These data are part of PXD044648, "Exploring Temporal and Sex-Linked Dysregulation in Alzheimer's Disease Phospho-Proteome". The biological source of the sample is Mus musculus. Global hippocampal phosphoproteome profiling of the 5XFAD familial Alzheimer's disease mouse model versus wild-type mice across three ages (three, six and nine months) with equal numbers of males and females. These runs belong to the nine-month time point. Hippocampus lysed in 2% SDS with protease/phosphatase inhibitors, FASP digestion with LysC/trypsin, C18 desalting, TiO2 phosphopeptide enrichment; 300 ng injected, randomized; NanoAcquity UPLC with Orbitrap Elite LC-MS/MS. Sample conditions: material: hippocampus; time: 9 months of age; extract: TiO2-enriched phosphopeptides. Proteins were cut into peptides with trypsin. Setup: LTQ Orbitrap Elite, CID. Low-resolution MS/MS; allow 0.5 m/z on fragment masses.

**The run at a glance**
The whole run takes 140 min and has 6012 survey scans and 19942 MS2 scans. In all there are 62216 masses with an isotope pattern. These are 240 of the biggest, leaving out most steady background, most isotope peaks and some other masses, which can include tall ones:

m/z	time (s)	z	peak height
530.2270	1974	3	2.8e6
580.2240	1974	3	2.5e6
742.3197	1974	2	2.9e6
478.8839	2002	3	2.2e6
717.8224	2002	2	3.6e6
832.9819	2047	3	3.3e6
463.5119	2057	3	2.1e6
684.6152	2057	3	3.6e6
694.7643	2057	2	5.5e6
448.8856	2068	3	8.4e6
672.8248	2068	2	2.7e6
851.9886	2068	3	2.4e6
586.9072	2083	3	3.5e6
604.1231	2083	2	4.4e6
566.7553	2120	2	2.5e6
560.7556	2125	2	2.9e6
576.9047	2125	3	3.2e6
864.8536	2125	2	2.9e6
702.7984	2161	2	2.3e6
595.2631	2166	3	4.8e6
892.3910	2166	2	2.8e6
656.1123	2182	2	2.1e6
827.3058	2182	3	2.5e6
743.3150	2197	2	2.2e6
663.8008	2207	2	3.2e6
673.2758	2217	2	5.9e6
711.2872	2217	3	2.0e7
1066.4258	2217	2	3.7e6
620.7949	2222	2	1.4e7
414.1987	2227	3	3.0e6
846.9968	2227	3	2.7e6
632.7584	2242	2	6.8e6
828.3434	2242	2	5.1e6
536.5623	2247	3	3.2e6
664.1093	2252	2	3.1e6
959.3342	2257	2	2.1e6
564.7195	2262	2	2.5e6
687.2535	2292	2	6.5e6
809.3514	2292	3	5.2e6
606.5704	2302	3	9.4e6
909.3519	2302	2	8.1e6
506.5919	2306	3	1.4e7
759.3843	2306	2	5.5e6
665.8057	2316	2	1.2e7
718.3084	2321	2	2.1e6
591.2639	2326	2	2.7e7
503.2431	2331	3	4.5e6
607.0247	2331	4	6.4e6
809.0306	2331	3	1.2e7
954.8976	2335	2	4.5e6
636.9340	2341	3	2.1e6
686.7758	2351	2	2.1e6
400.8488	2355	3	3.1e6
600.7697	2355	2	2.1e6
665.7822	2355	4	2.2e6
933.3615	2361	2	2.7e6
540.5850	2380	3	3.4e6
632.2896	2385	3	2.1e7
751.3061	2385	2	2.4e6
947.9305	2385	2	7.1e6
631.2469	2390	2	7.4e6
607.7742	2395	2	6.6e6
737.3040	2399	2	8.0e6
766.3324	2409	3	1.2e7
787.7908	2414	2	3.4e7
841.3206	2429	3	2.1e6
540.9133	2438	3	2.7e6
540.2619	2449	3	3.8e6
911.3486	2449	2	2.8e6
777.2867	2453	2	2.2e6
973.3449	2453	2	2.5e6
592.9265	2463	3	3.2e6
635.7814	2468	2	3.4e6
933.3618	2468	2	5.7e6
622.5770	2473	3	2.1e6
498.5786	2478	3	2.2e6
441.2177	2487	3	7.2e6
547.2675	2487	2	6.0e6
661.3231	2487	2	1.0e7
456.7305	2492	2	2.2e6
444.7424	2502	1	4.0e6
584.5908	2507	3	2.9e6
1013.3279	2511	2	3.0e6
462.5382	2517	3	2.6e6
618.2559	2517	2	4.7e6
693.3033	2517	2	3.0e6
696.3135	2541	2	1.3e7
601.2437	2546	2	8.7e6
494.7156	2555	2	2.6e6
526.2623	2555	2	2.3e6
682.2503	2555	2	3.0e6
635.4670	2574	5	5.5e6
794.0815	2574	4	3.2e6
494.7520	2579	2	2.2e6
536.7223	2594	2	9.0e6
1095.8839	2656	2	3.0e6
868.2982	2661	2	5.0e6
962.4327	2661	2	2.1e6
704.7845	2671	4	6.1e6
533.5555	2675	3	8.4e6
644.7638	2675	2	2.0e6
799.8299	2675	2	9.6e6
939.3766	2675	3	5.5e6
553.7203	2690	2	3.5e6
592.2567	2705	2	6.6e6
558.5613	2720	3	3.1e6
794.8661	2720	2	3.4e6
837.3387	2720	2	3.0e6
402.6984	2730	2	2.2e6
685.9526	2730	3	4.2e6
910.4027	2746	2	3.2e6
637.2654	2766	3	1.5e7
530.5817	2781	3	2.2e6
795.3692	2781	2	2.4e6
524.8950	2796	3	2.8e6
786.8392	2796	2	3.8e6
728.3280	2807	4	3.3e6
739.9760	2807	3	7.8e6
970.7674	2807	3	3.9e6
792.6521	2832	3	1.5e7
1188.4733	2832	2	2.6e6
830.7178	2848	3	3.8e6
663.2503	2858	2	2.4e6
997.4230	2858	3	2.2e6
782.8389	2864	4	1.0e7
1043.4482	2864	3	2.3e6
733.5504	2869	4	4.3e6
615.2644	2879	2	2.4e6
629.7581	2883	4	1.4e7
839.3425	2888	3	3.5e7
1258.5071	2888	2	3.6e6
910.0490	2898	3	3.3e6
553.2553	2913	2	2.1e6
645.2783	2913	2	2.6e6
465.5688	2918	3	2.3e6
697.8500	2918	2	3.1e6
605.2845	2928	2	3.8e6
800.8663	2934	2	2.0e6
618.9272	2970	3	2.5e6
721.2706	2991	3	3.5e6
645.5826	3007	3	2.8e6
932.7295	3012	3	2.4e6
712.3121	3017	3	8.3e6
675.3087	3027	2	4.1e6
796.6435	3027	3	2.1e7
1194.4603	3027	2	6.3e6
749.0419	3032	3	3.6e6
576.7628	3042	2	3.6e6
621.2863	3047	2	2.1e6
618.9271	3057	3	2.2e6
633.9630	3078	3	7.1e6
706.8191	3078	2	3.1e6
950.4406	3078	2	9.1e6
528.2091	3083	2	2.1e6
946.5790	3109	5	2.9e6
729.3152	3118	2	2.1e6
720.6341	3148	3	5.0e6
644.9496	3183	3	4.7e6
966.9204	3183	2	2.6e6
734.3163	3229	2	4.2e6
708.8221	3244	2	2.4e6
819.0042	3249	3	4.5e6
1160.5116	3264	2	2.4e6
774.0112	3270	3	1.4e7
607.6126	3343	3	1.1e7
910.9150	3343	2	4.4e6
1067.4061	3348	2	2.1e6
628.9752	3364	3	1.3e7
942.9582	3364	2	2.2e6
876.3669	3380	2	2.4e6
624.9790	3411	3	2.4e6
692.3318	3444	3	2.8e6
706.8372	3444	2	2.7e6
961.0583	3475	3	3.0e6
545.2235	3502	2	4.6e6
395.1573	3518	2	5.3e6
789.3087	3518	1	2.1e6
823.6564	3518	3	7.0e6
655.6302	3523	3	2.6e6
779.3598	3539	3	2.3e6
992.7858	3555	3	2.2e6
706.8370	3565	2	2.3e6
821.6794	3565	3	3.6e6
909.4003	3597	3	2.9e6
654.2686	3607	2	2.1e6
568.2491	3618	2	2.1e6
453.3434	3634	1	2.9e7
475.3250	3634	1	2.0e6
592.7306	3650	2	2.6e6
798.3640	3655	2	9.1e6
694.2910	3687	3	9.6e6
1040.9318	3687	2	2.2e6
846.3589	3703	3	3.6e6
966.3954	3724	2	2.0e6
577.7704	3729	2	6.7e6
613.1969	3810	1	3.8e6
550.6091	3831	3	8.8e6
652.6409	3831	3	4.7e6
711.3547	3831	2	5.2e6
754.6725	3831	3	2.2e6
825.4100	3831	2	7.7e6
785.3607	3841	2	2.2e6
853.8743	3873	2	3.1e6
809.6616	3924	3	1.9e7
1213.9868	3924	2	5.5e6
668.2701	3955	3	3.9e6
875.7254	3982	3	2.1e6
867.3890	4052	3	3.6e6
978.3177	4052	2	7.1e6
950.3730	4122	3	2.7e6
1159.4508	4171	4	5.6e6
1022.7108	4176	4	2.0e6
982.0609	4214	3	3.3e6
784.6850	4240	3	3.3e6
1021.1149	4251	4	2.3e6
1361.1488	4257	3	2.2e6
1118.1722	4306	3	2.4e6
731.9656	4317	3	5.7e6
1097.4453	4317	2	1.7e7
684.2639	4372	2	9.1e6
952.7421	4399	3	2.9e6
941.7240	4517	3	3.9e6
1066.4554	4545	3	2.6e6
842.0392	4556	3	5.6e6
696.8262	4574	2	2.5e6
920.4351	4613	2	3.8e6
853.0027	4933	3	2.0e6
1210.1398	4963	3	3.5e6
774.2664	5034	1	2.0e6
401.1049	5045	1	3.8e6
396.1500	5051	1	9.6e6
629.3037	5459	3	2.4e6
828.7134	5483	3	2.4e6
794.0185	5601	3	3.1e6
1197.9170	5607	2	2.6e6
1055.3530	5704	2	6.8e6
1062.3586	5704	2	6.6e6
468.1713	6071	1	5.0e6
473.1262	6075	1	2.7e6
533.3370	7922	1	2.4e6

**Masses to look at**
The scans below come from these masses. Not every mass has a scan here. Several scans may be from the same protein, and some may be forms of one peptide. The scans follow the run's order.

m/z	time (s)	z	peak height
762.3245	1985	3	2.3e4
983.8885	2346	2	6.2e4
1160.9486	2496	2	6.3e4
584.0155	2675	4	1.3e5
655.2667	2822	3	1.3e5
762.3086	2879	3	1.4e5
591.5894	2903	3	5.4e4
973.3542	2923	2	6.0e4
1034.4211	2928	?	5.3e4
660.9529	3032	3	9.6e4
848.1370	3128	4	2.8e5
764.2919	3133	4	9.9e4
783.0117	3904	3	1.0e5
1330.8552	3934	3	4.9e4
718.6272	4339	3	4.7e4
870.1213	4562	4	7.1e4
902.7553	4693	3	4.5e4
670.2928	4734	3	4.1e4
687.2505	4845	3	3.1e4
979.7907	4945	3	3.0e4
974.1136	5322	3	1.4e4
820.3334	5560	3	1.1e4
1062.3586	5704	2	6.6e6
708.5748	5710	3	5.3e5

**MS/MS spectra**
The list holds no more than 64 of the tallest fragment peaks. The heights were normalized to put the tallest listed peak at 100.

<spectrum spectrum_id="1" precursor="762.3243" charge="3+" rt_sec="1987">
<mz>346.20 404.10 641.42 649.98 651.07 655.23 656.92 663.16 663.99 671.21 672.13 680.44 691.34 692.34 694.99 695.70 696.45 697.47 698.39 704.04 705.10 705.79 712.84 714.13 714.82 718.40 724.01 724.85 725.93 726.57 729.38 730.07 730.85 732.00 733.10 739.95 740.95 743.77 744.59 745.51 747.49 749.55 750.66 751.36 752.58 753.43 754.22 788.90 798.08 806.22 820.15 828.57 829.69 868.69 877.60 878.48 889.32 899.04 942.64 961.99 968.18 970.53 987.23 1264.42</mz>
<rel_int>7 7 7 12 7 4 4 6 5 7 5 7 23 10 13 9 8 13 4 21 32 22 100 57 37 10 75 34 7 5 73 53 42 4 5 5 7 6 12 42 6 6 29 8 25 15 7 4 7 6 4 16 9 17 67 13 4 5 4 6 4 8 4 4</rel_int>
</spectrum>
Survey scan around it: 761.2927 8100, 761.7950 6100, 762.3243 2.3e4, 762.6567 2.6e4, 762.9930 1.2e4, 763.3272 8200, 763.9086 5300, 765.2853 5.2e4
Peak annotations:
* 691.34 = y6+
* 806.22 = y7+ +D
* 987.23 = y8+ +T[Phospho]
* 877.60 = y15++
* 694.99 = y18+++ +NSK
* 724.01 = y19+++ +S
* 404.10 = b4+
* 649.98 = b12++
* 798.08 = b14++ +T[Phospho]D
* 889.32 = y8-H3PO4+
* 828.57 = y15-H3PO4++ or y14++
* 868.69 = y15-H2O++ or y15-NH3++
* 729.38 = precursor-H3PO4+++
* 692.34 = y6+ iso1
Match: DSNSKPPSNKQDT[Phospho]DTEDAQK (prob. 70%) / DSNSKPPS[Phospho]NKQDTDTEDAQK (prob. 10%)
The fragments leave the site open.
Protein: Neurabin-1 (Ppp1r9a, H3BJD6), if the peptide is right

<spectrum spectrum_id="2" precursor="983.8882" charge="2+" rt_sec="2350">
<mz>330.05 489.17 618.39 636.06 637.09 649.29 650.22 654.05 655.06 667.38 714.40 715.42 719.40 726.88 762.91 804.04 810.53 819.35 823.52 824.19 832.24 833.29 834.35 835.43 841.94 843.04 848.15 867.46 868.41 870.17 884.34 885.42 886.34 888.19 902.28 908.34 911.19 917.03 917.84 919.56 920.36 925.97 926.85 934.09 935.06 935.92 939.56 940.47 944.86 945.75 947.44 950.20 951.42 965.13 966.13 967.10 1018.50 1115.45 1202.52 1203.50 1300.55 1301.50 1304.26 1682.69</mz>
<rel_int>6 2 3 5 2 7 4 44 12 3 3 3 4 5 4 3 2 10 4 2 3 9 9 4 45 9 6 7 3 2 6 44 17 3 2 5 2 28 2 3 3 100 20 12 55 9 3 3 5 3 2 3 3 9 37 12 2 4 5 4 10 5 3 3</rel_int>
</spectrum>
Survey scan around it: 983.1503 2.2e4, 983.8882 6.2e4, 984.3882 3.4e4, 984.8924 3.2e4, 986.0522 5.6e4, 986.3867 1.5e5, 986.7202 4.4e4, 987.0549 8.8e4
Peak annotations:
* 489.17 = y4+
* 618.39 = y5+ +E
* 834.35 = y7+ +SE
* 1300.55 = y11+
* 719.40 = y12++ +H
* 762.91 = y13++ +S
* 819.35 = y14++ +L
* 919.56 = y16++ +AE
* 330.05 = b3+ +EAE
* 667.38 = b6+ +LSH
* 649.29 = b6-H2O+
* 833.29 = b8-H3PO4+
* 1115.45 = b10-H2O+
* 935.06 = precursor-H3PO4++
* 835.43 = y7+ iso1
* 1301.50 = y11+ iso1
Match: EAELSHPS[Phospho]SDSEENEAR (prob. 50%) / EAELSHPSS[Phospho]DSEENEAR (prob. 45%)
The fragments leave the site open.
Protein: Transient receptor potential cation channel subfamily M member 3 (Trpm3, J9SQF3)

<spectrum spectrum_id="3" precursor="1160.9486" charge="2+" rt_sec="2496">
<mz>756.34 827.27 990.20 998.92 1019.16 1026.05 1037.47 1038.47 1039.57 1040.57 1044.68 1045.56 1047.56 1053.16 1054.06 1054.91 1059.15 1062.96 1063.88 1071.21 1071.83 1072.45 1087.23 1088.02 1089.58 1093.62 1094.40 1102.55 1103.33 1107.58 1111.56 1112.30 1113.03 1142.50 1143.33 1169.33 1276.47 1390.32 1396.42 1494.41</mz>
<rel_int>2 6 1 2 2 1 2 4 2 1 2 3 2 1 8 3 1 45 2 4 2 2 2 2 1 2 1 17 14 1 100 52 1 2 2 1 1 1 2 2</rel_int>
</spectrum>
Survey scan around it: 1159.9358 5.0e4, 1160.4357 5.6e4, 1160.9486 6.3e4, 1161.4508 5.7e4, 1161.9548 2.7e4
Peak annotations:
* 1494.41 = y13+
* 1396.42 = y13-H3PO4+
* 1111.56 = precursor-H3PO4++
Match: TARPNSEAPLS[Phospho]GSEDADDS[Phospho]NK (prob. 40%) / TARPNSEAPLS[Phospho]GS[Phospho]EDADDSNK (prob. 30%) / TARPNSEAPLSGS[Phospho]EDADDS[Phospho]NK (prob. 20%)
The fragments leave the site open.
Protein: Eukaryotic translation initiation factor 5B (Eif5b, Q05D44)

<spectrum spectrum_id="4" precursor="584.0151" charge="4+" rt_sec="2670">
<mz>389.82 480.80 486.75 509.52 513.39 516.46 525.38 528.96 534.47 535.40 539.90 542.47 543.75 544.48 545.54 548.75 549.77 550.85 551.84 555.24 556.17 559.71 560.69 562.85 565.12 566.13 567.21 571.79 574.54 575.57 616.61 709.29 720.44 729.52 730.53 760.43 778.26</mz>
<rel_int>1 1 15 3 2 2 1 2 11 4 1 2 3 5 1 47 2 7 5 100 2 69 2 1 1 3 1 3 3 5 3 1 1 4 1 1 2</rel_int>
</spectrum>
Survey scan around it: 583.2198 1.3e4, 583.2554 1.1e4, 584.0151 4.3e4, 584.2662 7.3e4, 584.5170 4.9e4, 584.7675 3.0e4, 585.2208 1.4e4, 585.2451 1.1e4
Peak annotations:
* 516.46 = y12++
* 616.61 = y14++ +AE
* 486.75 = y16+++ +PE
* 559.71 = precursor-H3PO4++++
Match: NHPGSDTS[Phospho]PEAEASSGGGGVALKK (prob. 70%) / NHPGS[Phospho]DTSPEAEASSGGGGVALKK (prob. 5%) / NHPGSDTSPEAEAS[Phospho]SGGGGVALKK (prob. 5%)
The fragments leave the site open.
Protein: Large neutral amino acids transporter small subunit 2 (Slc7a8, Q9QXW9), if the peptide is right

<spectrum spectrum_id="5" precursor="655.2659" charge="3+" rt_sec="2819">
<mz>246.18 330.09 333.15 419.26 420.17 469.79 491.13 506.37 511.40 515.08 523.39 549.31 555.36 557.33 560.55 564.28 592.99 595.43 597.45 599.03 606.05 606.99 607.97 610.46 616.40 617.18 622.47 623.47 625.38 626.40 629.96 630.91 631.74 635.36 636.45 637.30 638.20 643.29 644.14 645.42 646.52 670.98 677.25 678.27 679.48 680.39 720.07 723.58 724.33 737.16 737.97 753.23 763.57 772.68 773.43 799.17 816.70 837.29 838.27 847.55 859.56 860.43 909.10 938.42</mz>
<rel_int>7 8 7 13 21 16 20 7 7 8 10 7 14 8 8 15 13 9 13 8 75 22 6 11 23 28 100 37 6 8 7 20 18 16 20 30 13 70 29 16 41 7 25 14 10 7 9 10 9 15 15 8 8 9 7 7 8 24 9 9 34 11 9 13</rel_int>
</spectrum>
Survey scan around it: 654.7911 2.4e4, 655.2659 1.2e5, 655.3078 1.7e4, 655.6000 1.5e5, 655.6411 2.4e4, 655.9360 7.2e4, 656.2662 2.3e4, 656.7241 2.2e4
Peak annotations:
* 333.15 = y3+ +TGR
* 420.17 = y4+ +S
* 491.13 = y5+ +A
* 246.18 = y5++
* 677.25 = y7+ +AD
* 837.29 = y8+ +C[Carbamidomethyl]
* 419.26 = y8++
* 938.42 = y9+ +T
* 469.79 = y9++
* 799.17 = y15++
* 753.23 = b7+
* 564.28 = b10++ +SWT
* 737.16 = b13++ +C[Carbamidomethyl]AD
* 772.68 = b14++ +A
* 515.08 = b10-H3PO4++
* 555.36 = b10-H2O++
* 595.43 = b11-H3PO4++
* 635.36 = b11-H2O++
* 630.91 = b12-H3PO4++
* 606.05 = y11++ or y6+
* 622.47 = precursor-H3PO4+++
* 678.27 = y7+ iso1
* 838.27 = y8+ iso1
Match: AKS[Phospho]PSSDSWTC[Carbamidomethyl]ADASTGR (prob. 80%) / AKSPS[Phospho]SDSWTC[Carbamidomethyl]ADASTGR (prob. 10%) / AKSPSS[Phospho]DSWTC[Carbamidomethyl]ADASTGR (prob. 5%)
The fragments leave the site open.
Protein: ADP-ribosylation factor GTPase-activating protein 1 (Arfgap1, Q9EPJ9)

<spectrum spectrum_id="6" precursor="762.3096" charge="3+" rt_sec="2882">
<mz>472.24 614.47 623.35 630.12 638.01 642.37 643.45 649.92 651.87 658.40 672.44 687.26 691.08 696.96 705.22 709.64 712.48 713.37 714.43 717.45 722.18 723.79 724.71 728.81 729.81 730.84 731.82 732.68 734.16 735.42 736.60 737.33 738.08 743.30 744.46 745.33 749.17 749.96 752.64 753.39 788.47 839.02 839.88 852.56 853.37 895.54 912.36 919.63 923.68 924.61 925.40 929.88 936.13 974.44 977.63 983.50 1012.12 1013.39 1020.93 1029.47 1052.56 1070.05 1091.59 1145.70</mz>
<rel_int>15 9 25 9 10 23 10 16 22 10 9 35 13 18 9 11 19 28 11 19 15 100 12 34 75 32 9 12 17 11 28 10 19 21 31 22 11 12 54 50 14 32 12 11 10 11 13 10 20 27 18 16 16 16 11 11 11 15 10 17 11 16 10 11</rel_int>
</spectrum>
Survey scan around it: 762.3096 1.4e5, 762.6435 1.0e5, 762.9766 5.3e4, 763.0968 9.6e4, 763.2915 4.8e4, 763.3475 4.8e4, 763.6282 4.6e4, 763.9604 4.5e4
Peak annotations:
* 658.40 = y8+
* 912.36 = y10+ +S[Phospho]S
* 983.50 = y11+ +A
* 839.02 = y17++
* 651.87 = b12++
* 687.26 = b13++ +A
* 1013.39 = b21++
* 1070.05 = b22++ +L
* 1020.93 = b22-H3PO4++
* 729.81 = precursor-H3PO4+++
Match: NHPGSDTS[Phospho]PEAEAS[Phospho]SGGGGVALK (prob. 40%) / NHPGSDTS[Phospho]PEAEASS[Phospho]GGGGVALK (prob. 30%) / NHPGS[Phospho]DTSPEAEAS[Phospho]SGGGGVALK (prob. 5%) / NHPGS[Phospho]DTSPEAEASS[Phospho]GGGGVALK (prob. 5%)
The fragments leave the site open.
Protein: Large neutral amino acids transporter small subunit 2 (Slc7a8, Q9QXW9)

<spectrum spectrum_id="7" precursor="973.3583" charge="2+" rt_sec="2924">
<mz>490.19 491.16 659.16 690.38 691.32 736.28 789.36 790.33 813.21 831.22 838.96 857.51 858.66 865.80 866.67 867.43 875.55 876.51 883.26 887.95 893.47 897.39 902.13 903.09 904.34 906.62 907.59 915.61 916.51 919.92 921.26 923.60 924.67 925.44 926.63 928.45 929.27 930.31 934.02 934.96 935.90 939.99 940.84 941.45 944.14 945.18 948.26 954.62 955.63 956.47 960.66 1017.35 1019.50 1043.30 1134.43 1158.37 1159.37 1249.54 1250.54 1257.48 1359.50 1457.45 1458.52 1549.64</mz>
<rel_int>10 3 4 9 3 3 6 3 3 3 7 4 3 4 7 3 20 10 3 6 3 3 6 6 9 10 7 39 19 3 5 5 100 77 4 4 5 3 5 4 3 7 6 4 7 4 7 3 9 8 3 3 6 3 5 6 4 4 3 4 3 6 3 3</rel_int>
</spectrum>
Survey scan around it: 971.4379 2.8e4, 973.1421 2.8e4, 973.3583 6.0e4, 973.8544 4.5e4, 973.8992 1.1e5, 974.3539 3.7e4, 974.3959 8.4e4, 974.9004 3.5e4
Peak annotations:
* 929.27 = y7+
* 1158.37 = y9+ +ND
* 1549.64 = y12+ +FDE
* 659.16 = b5+
* 1017.35 = b8+ +END
* 690.38 = b6-H3PO4+
* 1457.45 = b12-H3PO4+
* 924.67 = precursor-H3PO4++
* 691.32 = b6-H3PO4+ iso1
* 930.31 = y7+ iso1
* 1159.37 = y9+ iso1
* 1458.52 = b12-H3PO4+ iso1
Match: KTS[Phospho]FDENDS[Phospho]EELEDK (prob. 70%) / KT[Phospho]SFDENDS[Phospho]EELEDK (prob. 20%)
The fragments leave the site open.
Protein: Eukaryotic translation initiation factor 5B (Eif5b, Q05D44)

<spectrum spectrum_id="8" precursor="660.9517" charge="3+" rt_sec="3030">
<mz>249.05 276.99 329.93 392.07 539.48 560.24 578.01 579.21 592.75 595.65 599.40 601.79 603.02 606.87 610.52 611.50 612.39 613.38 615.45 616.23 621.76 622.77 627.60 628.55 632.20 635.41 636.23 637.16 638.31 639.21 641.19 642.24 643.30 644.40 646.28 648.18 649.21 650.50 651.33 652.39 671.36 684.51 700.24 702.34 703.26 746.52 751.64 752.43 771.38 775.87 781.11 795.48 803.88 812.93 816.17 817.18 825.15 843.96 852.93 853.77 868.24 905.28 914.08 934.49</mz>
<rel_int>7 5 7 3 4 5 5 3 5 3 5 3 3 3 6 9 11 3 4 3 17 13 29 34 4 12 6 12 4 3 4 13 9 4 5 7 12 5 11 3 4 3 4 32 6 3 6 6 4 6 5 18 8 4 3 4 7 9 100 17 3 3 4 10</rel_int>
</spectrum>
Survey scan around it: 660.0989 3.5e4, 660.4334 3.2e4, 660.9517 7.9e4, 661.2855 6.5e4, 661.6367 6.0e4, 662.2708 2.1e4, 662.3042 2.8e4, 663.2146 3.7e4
Peak annotations:
* 615.45 = y10++
* 702.34 = y12++ +SS
* 795.48 = y14++ +SV
* 852.93 = y15++ +D
* 934.49 = y16++ +Y
* 392.07 = b3+ +LYD
* 635.41 = b12++
* 803.88 = y15-H3PO4++
* 843.96 = y15-H2O++
* 560.24 = b5-H2O+
* 628.55 = precursor-H3PO4+++
Match: LYDSVSSTDGEDS[Phospho]LERK (prob. 35%) / LYDSVSST[Phospho]DGEDSLERK (prob. 25%) / LYDSVS[Phospho]STDGEDSLERK (prob. 15%) / LYDSVSS[Phospho]TDGEDSLERK (prob. 15%)
The fragments leave the site open.
Protein: Neurabin-1 (Ppp1r9a, H3BJD6)

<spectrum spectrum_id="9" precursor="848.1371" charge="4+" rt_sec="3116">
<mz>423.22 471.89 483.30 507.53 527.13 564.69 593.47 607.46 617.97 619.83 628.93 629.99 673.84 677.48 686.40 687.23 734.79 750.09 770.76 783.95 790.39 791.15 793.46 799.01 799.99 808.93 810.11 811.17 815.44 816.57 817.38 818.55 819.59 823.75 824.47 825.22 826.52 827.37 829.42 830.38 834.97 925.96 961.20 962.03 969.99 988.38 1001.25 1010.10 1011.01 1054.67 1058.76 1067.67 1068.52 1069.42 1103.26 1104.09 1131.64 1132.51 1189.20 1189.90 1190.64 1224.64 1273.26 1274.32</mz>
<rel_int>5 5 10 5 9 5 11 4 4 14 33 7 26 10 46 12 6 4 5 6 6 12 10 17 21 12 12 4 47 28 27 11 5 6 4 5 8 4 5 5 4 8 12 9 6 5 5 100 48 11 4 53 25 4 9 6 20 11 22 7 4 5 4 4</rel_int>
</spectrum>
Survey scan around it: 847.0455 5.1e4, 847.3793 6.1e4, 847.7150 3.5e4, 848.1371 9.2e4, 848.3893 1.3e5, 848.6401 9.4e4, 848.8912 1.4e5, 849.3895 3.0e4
Peak annotations:
* 925.96 = y17++
* 1010.10 = y19++ +PA
* 673.84 = y19+++
* 1067.67 = y20++ +D
* 1103.26 = y21++ +A
* 1131.64 = y22++ +G
* 1189.20 = y23++ +D
* 1273.26 = y25++ +PA
* 483.30 = b5+
* 677.48 = b7+ +PP
* 423.22 = b9++ +PA
* 471.89 = b10++ +P
* 507.53 = b11++ +A
* 593.47 = b13++ +DG
* 628.93 = b14++ +A
* 686.40 = b15++ +D
* 961.20 = y19-H3PO4++ or y18++
Match: ASAPRPPPAPADGADPAPVEESEARPDGEGS[Phospho]PSK (prob. 65%) / ASAPRPPPAPADGADPAPVEESEARPDGEGSPS[Phospho]K (prob. 15%) / ASAPRPPPAPADGADPAPVEES[Phospho]EARPDGEGSPSK (prob. 10%)
The fragments leave the site open.
Protein: Breakpoint cluster region protein (Bcr, Q6PAJ1)

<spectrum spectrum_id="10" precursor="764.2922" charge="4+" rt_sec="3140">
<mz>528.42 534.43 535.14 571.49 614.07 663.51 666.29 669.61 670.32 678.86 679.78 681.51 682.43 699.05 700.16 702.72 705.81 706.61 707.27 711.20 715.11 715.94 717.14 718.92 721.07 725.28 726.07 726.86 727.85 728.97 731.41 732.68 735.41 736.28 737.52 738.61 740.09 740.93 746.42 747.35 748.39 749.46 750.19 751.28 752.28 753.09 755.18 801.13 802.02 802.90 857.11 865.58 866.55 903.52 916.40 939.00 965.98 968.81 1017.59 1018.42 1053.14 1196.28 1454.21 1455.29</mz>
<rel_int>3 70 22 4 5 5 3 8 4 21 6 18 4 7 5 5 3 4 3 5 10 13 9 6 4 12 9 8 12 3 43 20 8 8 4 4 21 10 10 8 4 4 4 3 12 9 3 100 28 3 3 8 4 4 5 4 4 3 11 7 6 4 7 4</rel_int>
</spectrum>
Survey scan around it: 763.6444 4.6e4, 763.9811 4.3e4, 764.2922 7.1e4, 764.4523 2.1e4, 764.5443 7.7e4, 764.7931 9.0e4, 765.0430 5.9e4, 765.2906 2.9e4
Peak annotations: nothing assigned
Match: no confident match

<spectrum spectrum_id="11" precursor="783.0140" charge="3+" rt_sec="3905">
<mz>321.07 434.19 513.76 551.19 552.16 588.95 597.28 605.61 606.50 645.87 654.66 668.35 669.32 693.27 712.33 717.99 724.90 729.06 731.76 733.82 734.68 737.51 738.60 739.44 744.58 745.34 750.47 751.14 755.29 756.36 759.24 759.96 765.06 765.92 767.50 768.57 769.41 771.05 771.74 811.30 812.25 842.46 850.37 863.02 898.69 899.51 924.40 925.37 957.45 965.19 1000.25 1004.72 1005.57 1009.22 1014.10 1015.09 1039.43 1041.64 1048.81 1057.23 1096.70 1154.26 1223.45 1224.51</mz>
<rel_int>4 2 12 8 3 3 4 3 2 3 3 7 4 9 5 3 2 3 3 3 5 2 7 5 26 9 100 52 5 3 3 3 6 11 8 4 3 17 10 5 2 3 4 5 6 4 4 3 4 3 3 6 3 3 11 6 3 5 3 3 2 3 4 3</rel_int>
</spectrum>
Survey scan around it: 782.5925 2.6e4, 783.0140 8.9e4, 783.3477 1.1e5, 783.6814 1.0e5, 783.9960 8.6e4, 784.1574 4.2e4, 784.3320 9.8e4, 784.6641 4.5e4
Peak annotations:
* 321.07 = y3+ +SSK
* 434.19 = y4+ +L
* 668.35 = y6+ +PH
* 755.29 = y7+ +S
* 842.46 = y8+ +S
* 513.76 = y10++ +PS
* 597.28 = y11++ +S[Phospho]
* 712.33 = y13++ +DD
* 1041.64 = y19++
* 551.19 = b5+
* 811.30 = b7+ +PY
* 924.40 = b8+ +I
* 1039.43 = b9+ +D
* 957.45 = b17++
* 1014.10 = b18++ +L
* 1223.45 = b11-H3PO4+
* 744.58 = b13-H2O++ or b13-NH3++
* 750.47 = precursor-H3PO4+++
* 552.16 = b5+ iso1
* 669.32 = y6+ iso1
* 756.36 = y7+ iso1
* 812.25 = b7+ iso1
* 1224.51 = b11-H3PO4+ iso1
Match: HQDGLPYIDDS[Phospho]PSSSPHLSSK (prob. 85%) / HQDGLPYIDDSPS[Phospho]SSPHLSSK (prob. 5%)
The fragments leave the site open.
Protein: Breakpoint cluster region protein (Bcr, Q6PAJ1)

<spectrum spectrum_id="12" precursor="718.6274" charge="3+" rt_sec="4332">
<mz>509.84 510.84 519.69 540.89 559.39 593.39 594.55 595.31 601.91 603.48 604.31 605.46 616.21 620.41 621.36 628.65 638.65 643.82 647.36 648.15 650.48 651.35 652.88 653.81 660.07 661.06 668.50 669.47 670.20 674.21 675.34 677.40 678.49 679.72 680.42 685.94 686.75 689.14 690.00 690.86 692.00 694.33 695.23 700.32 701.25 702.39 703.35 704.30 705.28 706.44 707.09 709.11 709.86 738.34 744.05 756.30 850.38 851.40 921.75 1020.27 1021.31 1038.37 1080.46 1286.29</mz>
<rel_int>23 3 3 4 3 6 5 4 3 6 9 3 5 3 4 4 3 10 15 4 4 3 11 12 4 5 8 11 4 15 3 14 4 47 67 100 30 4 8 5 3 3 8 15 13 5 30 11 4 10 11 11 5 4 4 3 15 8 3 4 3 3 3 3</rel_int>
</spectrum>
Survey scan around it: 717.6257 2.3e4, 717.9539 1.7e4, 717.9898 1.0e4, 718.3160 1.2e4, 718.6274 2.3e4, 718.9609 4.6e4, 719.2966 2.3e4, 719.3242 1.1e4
Peak annotations:
* 616.21 = y5+
* 703.35 = y6+ +S
* 850.38 = y7+ +F
* 509.84 = y9++ +PA
* 593.39 = y10++ +S[Phospho]
* 744.05 = y12++ +WD
* 652.88 = b10++
* 601.91 = y11-H3PO4++
* 738.34 = y13-H3PO4++
* 756.30 = b6-H3PO4+
* 1038.37 = b8-H3PO4+
* 519.69 = b8-H3PO4++
* 643.82 = b10-H2O++
* 677.40 = b11-H3PO4++
* 685.94 = precursor-H3PO4+++
* 704.30 = y6+ iso1
* 851.40 = y7+ iso1
Match: ET[Phospho]RNSWDS[Phospho]PAFSNDVIR (prob. 70%) / ETRNS[Phospho]WDS[Phospho]PAFSNDVIR (prob. 30%)
The fragments leave the site open.
Protein: IQ motif and SEC7 domain-containing protein 1 (Iqsec1, Q8R0S2)

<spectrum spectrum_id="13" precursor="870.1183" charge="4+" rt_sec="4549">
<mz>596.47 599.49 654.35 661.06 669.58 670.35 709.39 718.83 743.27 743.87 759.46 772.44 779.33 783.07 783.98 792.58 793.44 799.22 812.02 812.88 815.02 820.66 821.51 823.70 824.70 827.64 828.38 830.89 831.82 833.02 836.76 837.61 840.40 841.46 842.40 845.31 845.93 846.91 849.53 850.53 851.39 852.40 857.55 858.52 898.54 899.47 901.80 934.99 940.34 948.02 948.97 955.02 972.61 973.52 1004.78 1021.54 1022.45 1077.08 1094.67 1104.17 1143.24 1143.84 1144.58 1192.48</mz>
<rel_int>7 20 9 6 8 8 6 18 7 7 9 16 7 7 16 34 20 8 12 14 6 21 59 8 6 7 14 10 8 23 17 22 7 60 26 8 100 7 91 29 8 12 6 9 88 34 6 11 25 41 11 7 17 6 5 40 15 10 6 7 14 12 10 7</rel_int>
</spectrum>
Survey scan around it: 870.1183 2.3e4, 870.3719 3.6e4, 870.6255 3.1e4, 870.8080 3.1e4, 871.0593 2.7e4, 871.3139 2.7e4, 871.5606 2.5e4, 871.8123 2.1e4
Peak annotations:
* 898.54 = y16++
* 599.49 = y16+++
* 948.02 = y17++ +V
* 1021.54 = y18++ +F
* 1143.84 = y20++ +DE
* 1192.48 = b11+
* 654.35 = b12++ +D
* 792.58 = b14++ +EF
* 799.22 = b22+++
* 837.61 = b23+++ +D
* 759.46 = b7-H2O+
* 743.27 = b14-H3PO4++
* 833.02 = b15-H2O++
* 849.53 = y16-H3PO4++ or y15++
* 934.99 = y25+++ or b25+++
* 972.61 = y18-H3PO4++ or y26+++
* 845.93 = precursor-H3PO4++++
Match: VKAS[Phospho]PITNDGEDEFVPSDGLDKDEYAFS[Phospho]SGK (prob. 25%) / VKAS[Phospho]PITNDGEDEFVPSDGLDKDEYAFSS[Phospho]GK (prob. 20%) / VKAS[Phospho]PITNDGEDEFVPSDGLDKDEY[Phospho]AFSSGK (prob. 15%) / VKAS[Phospho]PITNDGEDEFVPS[Phospho]DGLDKDEYAFSSGK (prob. 15%)
The fragments leave the site open.
Protein: DNA topoisomerase 2-beta (Top2b, Q64511), if the peptide is right

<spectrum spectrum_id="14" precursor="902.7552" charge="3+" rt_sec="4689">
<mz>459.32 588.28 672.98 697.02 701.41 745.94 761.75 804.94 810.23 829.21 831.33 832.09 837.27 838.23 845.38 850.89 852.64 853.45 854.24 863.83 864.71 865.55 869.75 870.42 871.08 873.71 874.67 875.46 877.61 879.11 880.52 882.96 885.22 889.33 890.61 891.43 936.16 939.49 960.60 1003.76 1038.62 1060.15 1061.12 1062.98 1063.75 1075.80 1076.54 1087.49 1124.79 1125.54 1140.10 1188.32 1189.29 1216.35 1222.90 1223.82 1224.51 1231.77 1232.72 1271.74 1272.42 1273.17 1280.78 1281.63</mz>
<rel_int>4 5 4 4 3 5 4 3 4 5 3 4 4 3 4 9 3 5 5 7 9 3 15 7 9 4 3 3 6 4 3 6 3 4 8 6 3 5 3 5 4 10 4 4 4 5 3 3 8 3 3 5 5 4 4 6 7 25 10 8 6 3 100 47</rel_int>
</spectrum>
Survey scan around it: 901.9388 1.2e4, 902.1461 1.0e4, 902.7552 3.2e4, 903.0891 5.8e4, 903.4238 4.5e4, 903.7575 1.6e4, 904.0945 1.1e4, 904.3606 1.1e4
Peak annotations:
* 459.32 = y4+
* 588.28 = y5+ +E
* 701.41 = y6+ +L
* 1087.49 = y9+ +EEQ
* 745.94 = b13++
* 939.49 = b16++ +EEE
* 1060.15 = b18++ +QL
* 1280.78 = b22++
* 697.02 = b13-H3PO4++
* 1075.80 = b19-H3PO4++
* 1231.77 = b22-H3PO4++
* 1271.74 = b22-H2O++
Match: RVPS[Phospho]PVSSEDDLQEEEQLEQAIK (prob. 65%) / RVPSPVS[Phospho]SEDDLQEEEQLEQAIK (prob. 15%) / RVPSPVSS[Phospho]EDDLQEEEQLEQAIK (prob. 15%)
The fragments leave the site open.
Protein: Secretogranin-2 (Scg2, Q03517)

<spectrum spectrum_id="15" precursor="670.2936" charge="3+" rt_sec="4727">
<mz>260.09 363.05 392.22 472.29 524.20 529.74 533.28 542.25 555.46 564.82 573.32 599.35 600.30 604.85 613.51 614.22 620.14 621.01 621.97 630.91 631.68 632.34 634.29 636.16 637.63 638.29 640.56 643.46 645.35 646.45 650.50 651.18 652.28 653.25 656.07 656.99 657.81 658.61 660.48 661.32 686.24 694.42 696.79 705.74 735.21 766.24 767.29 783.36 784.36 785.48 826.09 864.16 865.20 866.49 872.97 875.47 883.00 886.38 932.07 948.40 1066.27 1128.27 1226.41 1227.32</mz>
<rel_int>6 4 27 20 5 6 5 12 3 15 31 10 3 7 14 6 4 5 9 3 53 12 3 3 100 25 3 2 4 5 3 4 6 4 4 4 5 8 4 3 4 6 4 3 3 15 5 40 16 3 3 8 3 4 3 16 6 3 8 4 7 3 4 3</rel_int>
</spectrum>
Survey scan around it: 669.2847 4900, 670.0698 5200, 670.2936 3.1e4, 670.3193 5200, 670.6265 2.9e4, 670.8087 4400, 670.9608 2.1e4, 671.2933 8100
Peak annotations:
* 260.09 = y2+ +LK
* 599.35 = y5+ +PLE
* 686.24 = y6+ +S
* 783.36 = y7+ +P
* 392.22 = y7++
* 472.29 = y8++ +C[Carbamidomethyl]
* 529.74 = y9++ +D
* 573.32 = y10++ +S
* 638.29 = y11++ +E
* 694.42 = y12++ +L
* 872.97 = y15++ +PEM
* 621.97 = b5+
* 735.21 = b6+ +L
* 864.16 = b7+ +E
* 1066.27 = b9+ +SD
* 1226.41 = b10+ +C[Carbamidomethyl]
* 875.47 = b15++
* 932.07 = b16++ +L
* 524.20 = b5-H3PO4+
* 766.24 = b7-H3PO4+
* 1128.27 = b10-H3PO4+
* 883.00 = b16-H3PO4++
* 564.82 = b10-H3PO4++ or y10-NH3++
* 613.51 = b10++ or b11-H3PO4++
* 637.63 = precursor-H3PO4+++
* 600.30 = y5+ iso1
* 767.29 = b7-H3PO4+ iso1
* 784.36 = y7+ iso1
* 865.20 = b7+ iso1
* 1227.32 = b10+ iso1
Match: S[Phospho]PPEMLESDC[Carbamidomethyl]PSPLELK (prob. 98%)
Protein: Dual specificity calcium/calmodulin-dependent 3',5'-cyclic nucleotide phosphodiesterase 1B (Pde1b, Q01065)

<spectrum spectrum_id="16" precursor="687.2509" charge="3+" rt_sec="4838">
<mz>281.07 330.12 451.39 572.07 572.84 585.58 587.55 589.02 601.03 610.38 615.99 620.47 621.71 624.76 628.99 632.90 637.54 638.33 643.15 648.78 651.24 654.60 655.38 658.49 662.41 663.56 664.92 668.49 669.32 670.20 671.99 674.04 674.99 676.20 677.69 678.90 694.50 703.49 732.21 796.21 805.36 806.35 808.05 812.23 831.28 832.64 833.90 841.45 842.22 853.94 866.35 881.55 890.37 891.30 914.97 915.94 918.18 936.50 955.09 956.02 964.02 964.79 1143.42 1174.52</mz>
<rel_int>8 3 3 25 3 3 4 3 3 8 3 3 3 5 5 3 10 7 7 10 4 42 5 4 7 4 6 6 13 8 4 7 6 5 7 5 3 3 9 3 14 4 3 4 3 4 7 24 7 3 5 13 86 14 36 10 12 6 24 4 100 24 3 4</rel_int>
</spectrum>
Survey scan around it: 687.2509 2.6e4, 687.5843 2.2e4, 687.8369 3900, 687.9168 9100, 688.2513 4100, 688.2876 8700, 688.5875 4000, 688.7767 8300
Peak annotations:
* 281.07 = y2+ +FD
* 812.23 = b6+
* 572.07 = b9++ +SED
* 732.21 = b12++ +DM[Oxidation]G
* 805.36 = b13++ +F
* 833.90 = b14++ +G
* 890.37 = b15++ +L
* 964.02 = b16++ +F
* 841.45 = b15-H3PO4++
* 881.55 = b15-H2O++
* 914.97 = b16-H3PO4++
* 955.09 = b16-H2O++
* 654.60 = precursor-H3PO4+++
Match: KEES[Phospho]EESEDDM[Oxidation]GFGLFD (prob. 55%) / KEESEES[Phospho]EDDM[Oxidation]GFGLFD (prob. 40%)
The fragments leave the site open.
Protein: Large ribosomal subunit protein P1 (Rplp1, P47955)

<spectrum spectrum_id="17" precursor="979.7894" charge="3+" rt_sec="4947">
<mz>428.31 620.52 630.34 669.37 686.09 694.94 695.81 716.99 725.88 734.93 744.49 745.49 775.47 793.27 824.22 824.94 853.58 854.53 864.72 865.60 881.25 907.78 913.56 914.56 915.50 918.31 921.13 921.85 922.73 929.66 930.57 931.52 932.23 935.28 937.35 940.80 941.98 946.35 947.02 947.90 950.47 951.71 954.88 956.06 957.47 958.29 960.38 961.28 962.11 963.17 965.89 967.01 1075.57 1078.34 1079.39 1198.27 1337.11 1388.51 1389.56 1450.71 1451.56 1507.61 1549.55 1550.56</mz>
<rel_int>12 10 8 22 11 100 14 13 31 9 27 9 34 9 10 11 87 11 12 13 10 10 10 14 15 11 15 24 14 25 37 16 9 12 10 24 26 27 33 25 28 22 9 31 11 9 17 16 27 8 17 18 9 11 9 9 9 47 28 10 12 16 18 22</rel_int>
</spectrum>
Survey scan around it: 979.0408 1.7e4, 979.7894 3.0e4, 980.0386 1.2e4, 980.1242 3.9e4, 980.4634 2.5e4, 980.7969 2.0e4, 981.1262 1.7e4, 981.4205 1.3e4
Peak annotations:
* 428.31 = y4+
* 630.34 = y6+ +SD
* 915.50 = y9+ +GDL
* 1075.57 = y10+ +C[Carbamidomethyl]
* 1388.51 = y13+ +PSE
* 694.94 = y13++
* 744.49 = y14++ +V
* 921.85 = y18++
* 881.25 = b8+
* 1450.71 = b14+
* 725.88 = b14++
* 1549.55 = b15+ +V
* 775.47 = b15++
* 932.23 = b18++ +PSE
* 1198.27 = b23++
* 1078.34 = b10-H2O+
* 716.99 = b14-H2O++
* 824.22 = b7+ or b16++
* 947.02 = precursor-H3PO4+++
* 1079.39 = b10-H2O+ iso1
* 1389.56 = y13+ iso1
Match: QVS[Phospho]VTNDGSQLGALVPSEC[Carbamidomethyl]GDLSDPALK (prob. 60%) / QVSVT[Phospho]NDGSQLGALVPSEC[Carbamidomethyl]GDLSDPALK (prob. 30%)
The fragments leave the site open.
Protein: IQ motif and SEC7 domain-containing protein 1 (Iqsec1, Q8R0S2)

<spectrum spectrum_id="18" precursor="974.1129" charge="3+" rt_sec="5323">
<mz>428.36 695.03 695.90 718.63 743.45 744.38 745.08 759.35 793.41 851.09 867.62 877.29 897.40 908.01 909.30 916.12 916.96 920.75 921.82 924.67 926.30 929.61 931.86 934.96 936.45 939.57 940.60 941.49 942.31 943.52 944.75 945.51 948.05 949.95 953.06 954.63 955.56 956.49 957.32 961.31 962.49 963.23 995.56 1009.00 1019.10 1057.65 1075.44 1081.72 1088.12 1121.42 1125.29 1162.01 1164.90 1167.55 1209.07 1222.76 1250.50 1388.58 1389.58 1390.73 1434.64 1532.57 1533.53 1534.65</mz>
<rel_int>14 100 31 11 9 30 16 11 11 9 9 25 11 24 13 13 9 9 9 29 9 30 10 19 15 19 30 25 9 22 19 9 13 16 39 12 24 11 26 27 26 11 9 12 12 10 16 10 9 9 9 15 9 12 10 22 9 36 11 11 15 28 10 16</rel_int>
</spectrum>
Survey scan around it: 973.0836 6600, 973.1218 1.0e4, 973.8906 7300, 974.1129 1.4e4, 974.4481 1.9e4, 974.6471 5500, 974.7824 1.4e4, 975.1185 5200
Peak annotations:
* 428.36 = y4+
* 743.45 = y7+ +LSD
* 1075.44 = y10+ +C[Carbamidomethyl]GD
* 1388.58 = y13+ +PSE
* 695.03 = y13++
* 744.38 = y14++ +V
* 1532.57 = b15+
* 897.40 = y9-H2O+
* 1434.64 = b15-H3PO4+
* 954.63 = b19-H3PO4++
* 1389.58 = y13+ iso1
* 1533.53 = b15+ iso1
Match: [Gln->pyro-Glu]-QVSVTNDGS[Phospho]QLGALVPSEC[Carbamidomethyl]GDLSDPALK (prob. 35%) / [Gln->pyro-Glu]-QVSVT[Phospho]NDGSQLGALVPSEC[Carbamidomethyl]GDLSDPALK (prob. 25%) / [Gln->pyro-Glu]-QVS[Phospho]VTNDGSQLGALVPSEC[Carbamidomethyl]GDLSDPALK (prob. 25%)
The fragments leave the site open.
Protein: IQ motif and SEC7 domain-containing protein 1 (Iqsec1, Q8R0S2)

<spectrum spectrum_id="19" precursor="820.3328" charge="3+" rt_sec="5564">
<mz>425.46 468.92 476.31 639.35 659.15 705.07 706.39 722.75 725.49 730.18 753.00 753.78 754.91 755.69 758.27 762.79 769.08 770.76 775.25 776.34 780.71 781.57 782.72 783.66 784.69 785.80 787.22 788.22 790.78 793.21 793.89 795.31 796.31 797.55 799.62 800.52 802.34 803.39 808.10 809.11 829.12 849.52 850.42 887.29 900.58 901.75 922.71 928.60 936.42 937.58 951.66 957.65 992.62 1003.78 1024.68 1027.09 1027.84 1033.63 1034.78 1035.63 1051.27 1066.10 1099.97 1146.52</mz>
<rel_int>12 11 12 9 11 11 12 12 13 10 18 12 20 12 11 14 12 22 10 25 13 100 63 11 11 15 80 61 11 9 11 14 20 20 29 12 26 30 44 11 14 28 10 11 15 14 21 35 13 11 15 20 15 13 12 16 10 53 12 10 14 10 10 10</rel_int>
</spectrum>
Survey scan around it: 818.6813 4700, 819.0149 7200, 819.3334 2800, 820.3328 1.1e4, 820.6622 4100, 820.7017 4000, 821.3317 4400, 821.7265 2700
Peak annotations: nothing assigned
Match: unknown

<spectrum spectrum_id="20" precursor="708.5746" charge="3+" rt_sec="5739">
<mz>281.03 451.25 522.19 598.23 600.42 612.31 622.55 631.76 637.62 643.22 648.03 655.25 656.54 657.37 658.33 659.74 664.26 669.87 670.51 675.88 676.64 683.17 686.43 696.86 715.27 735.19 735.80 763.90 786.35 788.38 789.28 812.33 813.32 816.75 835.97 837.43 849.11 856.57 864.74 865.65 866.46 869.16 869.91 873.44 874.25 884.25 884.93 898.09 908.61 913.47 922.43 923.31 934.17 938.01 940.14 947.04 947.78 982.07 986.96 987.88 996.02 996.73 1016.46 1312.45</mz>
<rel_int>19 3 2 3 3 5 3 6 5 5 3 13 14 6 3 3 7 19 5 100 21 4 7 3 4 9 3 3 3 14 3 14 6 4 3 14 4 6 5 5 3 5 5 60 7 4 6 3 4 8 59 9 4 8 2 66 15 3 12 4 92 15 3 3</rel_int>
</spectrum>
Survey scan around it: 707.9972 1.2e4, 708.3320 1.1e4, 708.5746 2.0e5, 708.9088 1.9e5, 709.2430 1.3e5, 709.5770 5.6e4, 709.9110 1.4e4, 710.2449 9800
Peak annotations:
* 281.03 = y2+ +FD
* 451.25 = y4+ +GL
* 598.23 = y5+ +F
* 655.25 = y6+ +G
* 786.35 = y7+ +M
* 1016.46 = y9+ +DD
* 1312.45 = y11+ +S[Phospho]E
* 683.17 = b5+
* 812.33 = b6+ +E
* 612.31 = b9++ +S[Phospho]ED
* 669.87 = b10++ +D
* 735.19 = b11++ +M
* 763.90 = b12++ +G
* 837.43 = b13++ +F
* 922.43 = b15++ +GL
* 996.02 = b16++ +F
* 686.43 = b11-H3PO4++
* 788.38 = b13-H3PO4++
* 816.75 = b14-H3PO4++
* 873.44 = b15-H3PO4++
* 947.04 = b16-H3PO4++
* 986.96 = b16-H2O++
* 675.88 = precursor-H3PO4+++
* 813.32 = b6+ iso1
Match: KEES[Phospho]EES[Phospho]EDDMGFGLFD (prob. 99%)
Protein: Large ribosomal subunit protein P1 (Rplp1, P47955)

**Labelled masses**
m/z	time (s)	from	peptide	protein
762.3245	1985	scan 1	DSNSKPPSNKQDT[Phospho]DTEDAQK (uncertain)	Ppp1r9a, if the peptide is right
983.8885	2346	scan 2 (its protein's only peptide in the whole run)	EAELSHPS[Phospho]SDSEENEAR (site uncertain)	Trpm3 (rests on one peptide)
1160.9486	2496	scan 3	TARPNSEAPLS[Phospho]GSEDADDS[Phospho]NK (site uncertain)	Eif5b
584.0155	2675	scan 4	NHPGSDTS[Phospho]PEAEASSGGGGVALKK (uncertain)	Slc7a8, if the peptide is right
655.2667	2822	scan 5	AKS[Phospho]PSSDSWTC[Carbamidomethyl]ADASTGR (site uncertain)	Arfgap1
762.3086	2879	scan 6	NHPGSDTS[Phospho]PEAEAS[Phospho]SGGGGVALK (site uncertain)	Slc7a8
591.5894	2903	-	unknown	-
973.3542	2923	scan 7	KTS[Phospho]FDENDS[Phospho]EELEDK (site uncertain)	Eif5b
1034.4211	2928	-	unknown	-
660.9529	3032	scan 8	LYDSVSSTDGEDS[Phospho]LERK (site uncertain)	Ppp1r9a
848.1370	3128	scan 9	ASAPRPPPAPADGADPAPVEESEARPDGEGS[Phospho]PSK (site uncertain)	Bcr
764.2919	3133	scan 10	unknown	-
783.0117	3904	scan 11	HQDGLPYIDDS[Phospho]PSSSPHLSSK (site uncertain)	Bcr
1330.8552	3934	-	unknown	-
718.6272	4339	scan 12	ET[Phospho]RNSWDS[Phospho]PAFSNDVIR (site uncertain)	Iqsec1
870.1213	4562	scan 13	VKAS[Phospho]PITNDGEDEFVPSDGLDKDEYAFS[Phospho]SGK (only a guess)	Top2b, if the peptide is right
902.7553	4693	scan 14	RVPS[Phospho]PVSSEDDLQEEEQLEQAIK (site uncertain)	Scg2
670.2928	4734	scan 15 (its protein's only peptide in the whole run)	S[Phospho]PPEMLESDC[Carbamidomethyl]PSPLELK	Pde1b (rests on one peptide)
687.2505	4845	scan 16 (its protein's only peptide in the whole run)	KEES[Phospho]EESEDDM[Oxidation]GFGLFD (site uncertain)	Rplp1 (rests on one peptide)
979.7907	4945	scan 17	QVS[Phospho]VTNDGSQLGALVPSEC[Carbamidomethyl]GDLSDPALK (site uncertain)	Iqsec1
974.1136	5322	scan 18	[Gln->pyro-Glu]-QVSVTNDGS[Phospho]QLGALVPSEC[Carbamidomethyl]GDLSDPALK (site uncertain)	Iqsec1
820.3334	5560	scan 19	unknown	-
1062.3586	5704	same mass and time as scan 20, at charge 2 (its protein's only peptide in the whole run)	KEES[Phospho]EES[Phospho]EDDMGFGLFD	Rplp1 (rests on one peptide)
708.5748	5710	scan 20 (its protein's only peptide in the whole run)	KEES[Phospho]EES[Phospho]EDDMGFGLFD	Rplp1 (rests on one peptide)

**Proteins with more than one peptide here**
- Scans 3 and 7: 2 peptides of Eukaryotic translation initiation factor 5B (Eif5b, Q05D44). These scans cover residues 106-120 and 127-147 of its 1216 residues.
- Scans 9 and 11: 2 peptides of Breakpoint cluster region protein (Bcr, Q6PAJ1). These scans cover residues 92-125 and 451-471 of its 1270 residues.
- Scans 12, 17 and 18: 2 peptides of IQ motif and SEC7 domain-containing protein 1 (Iqsec1, Q8R0S2). These scans cover residues 195-222 and 506-522 of its 961 residues.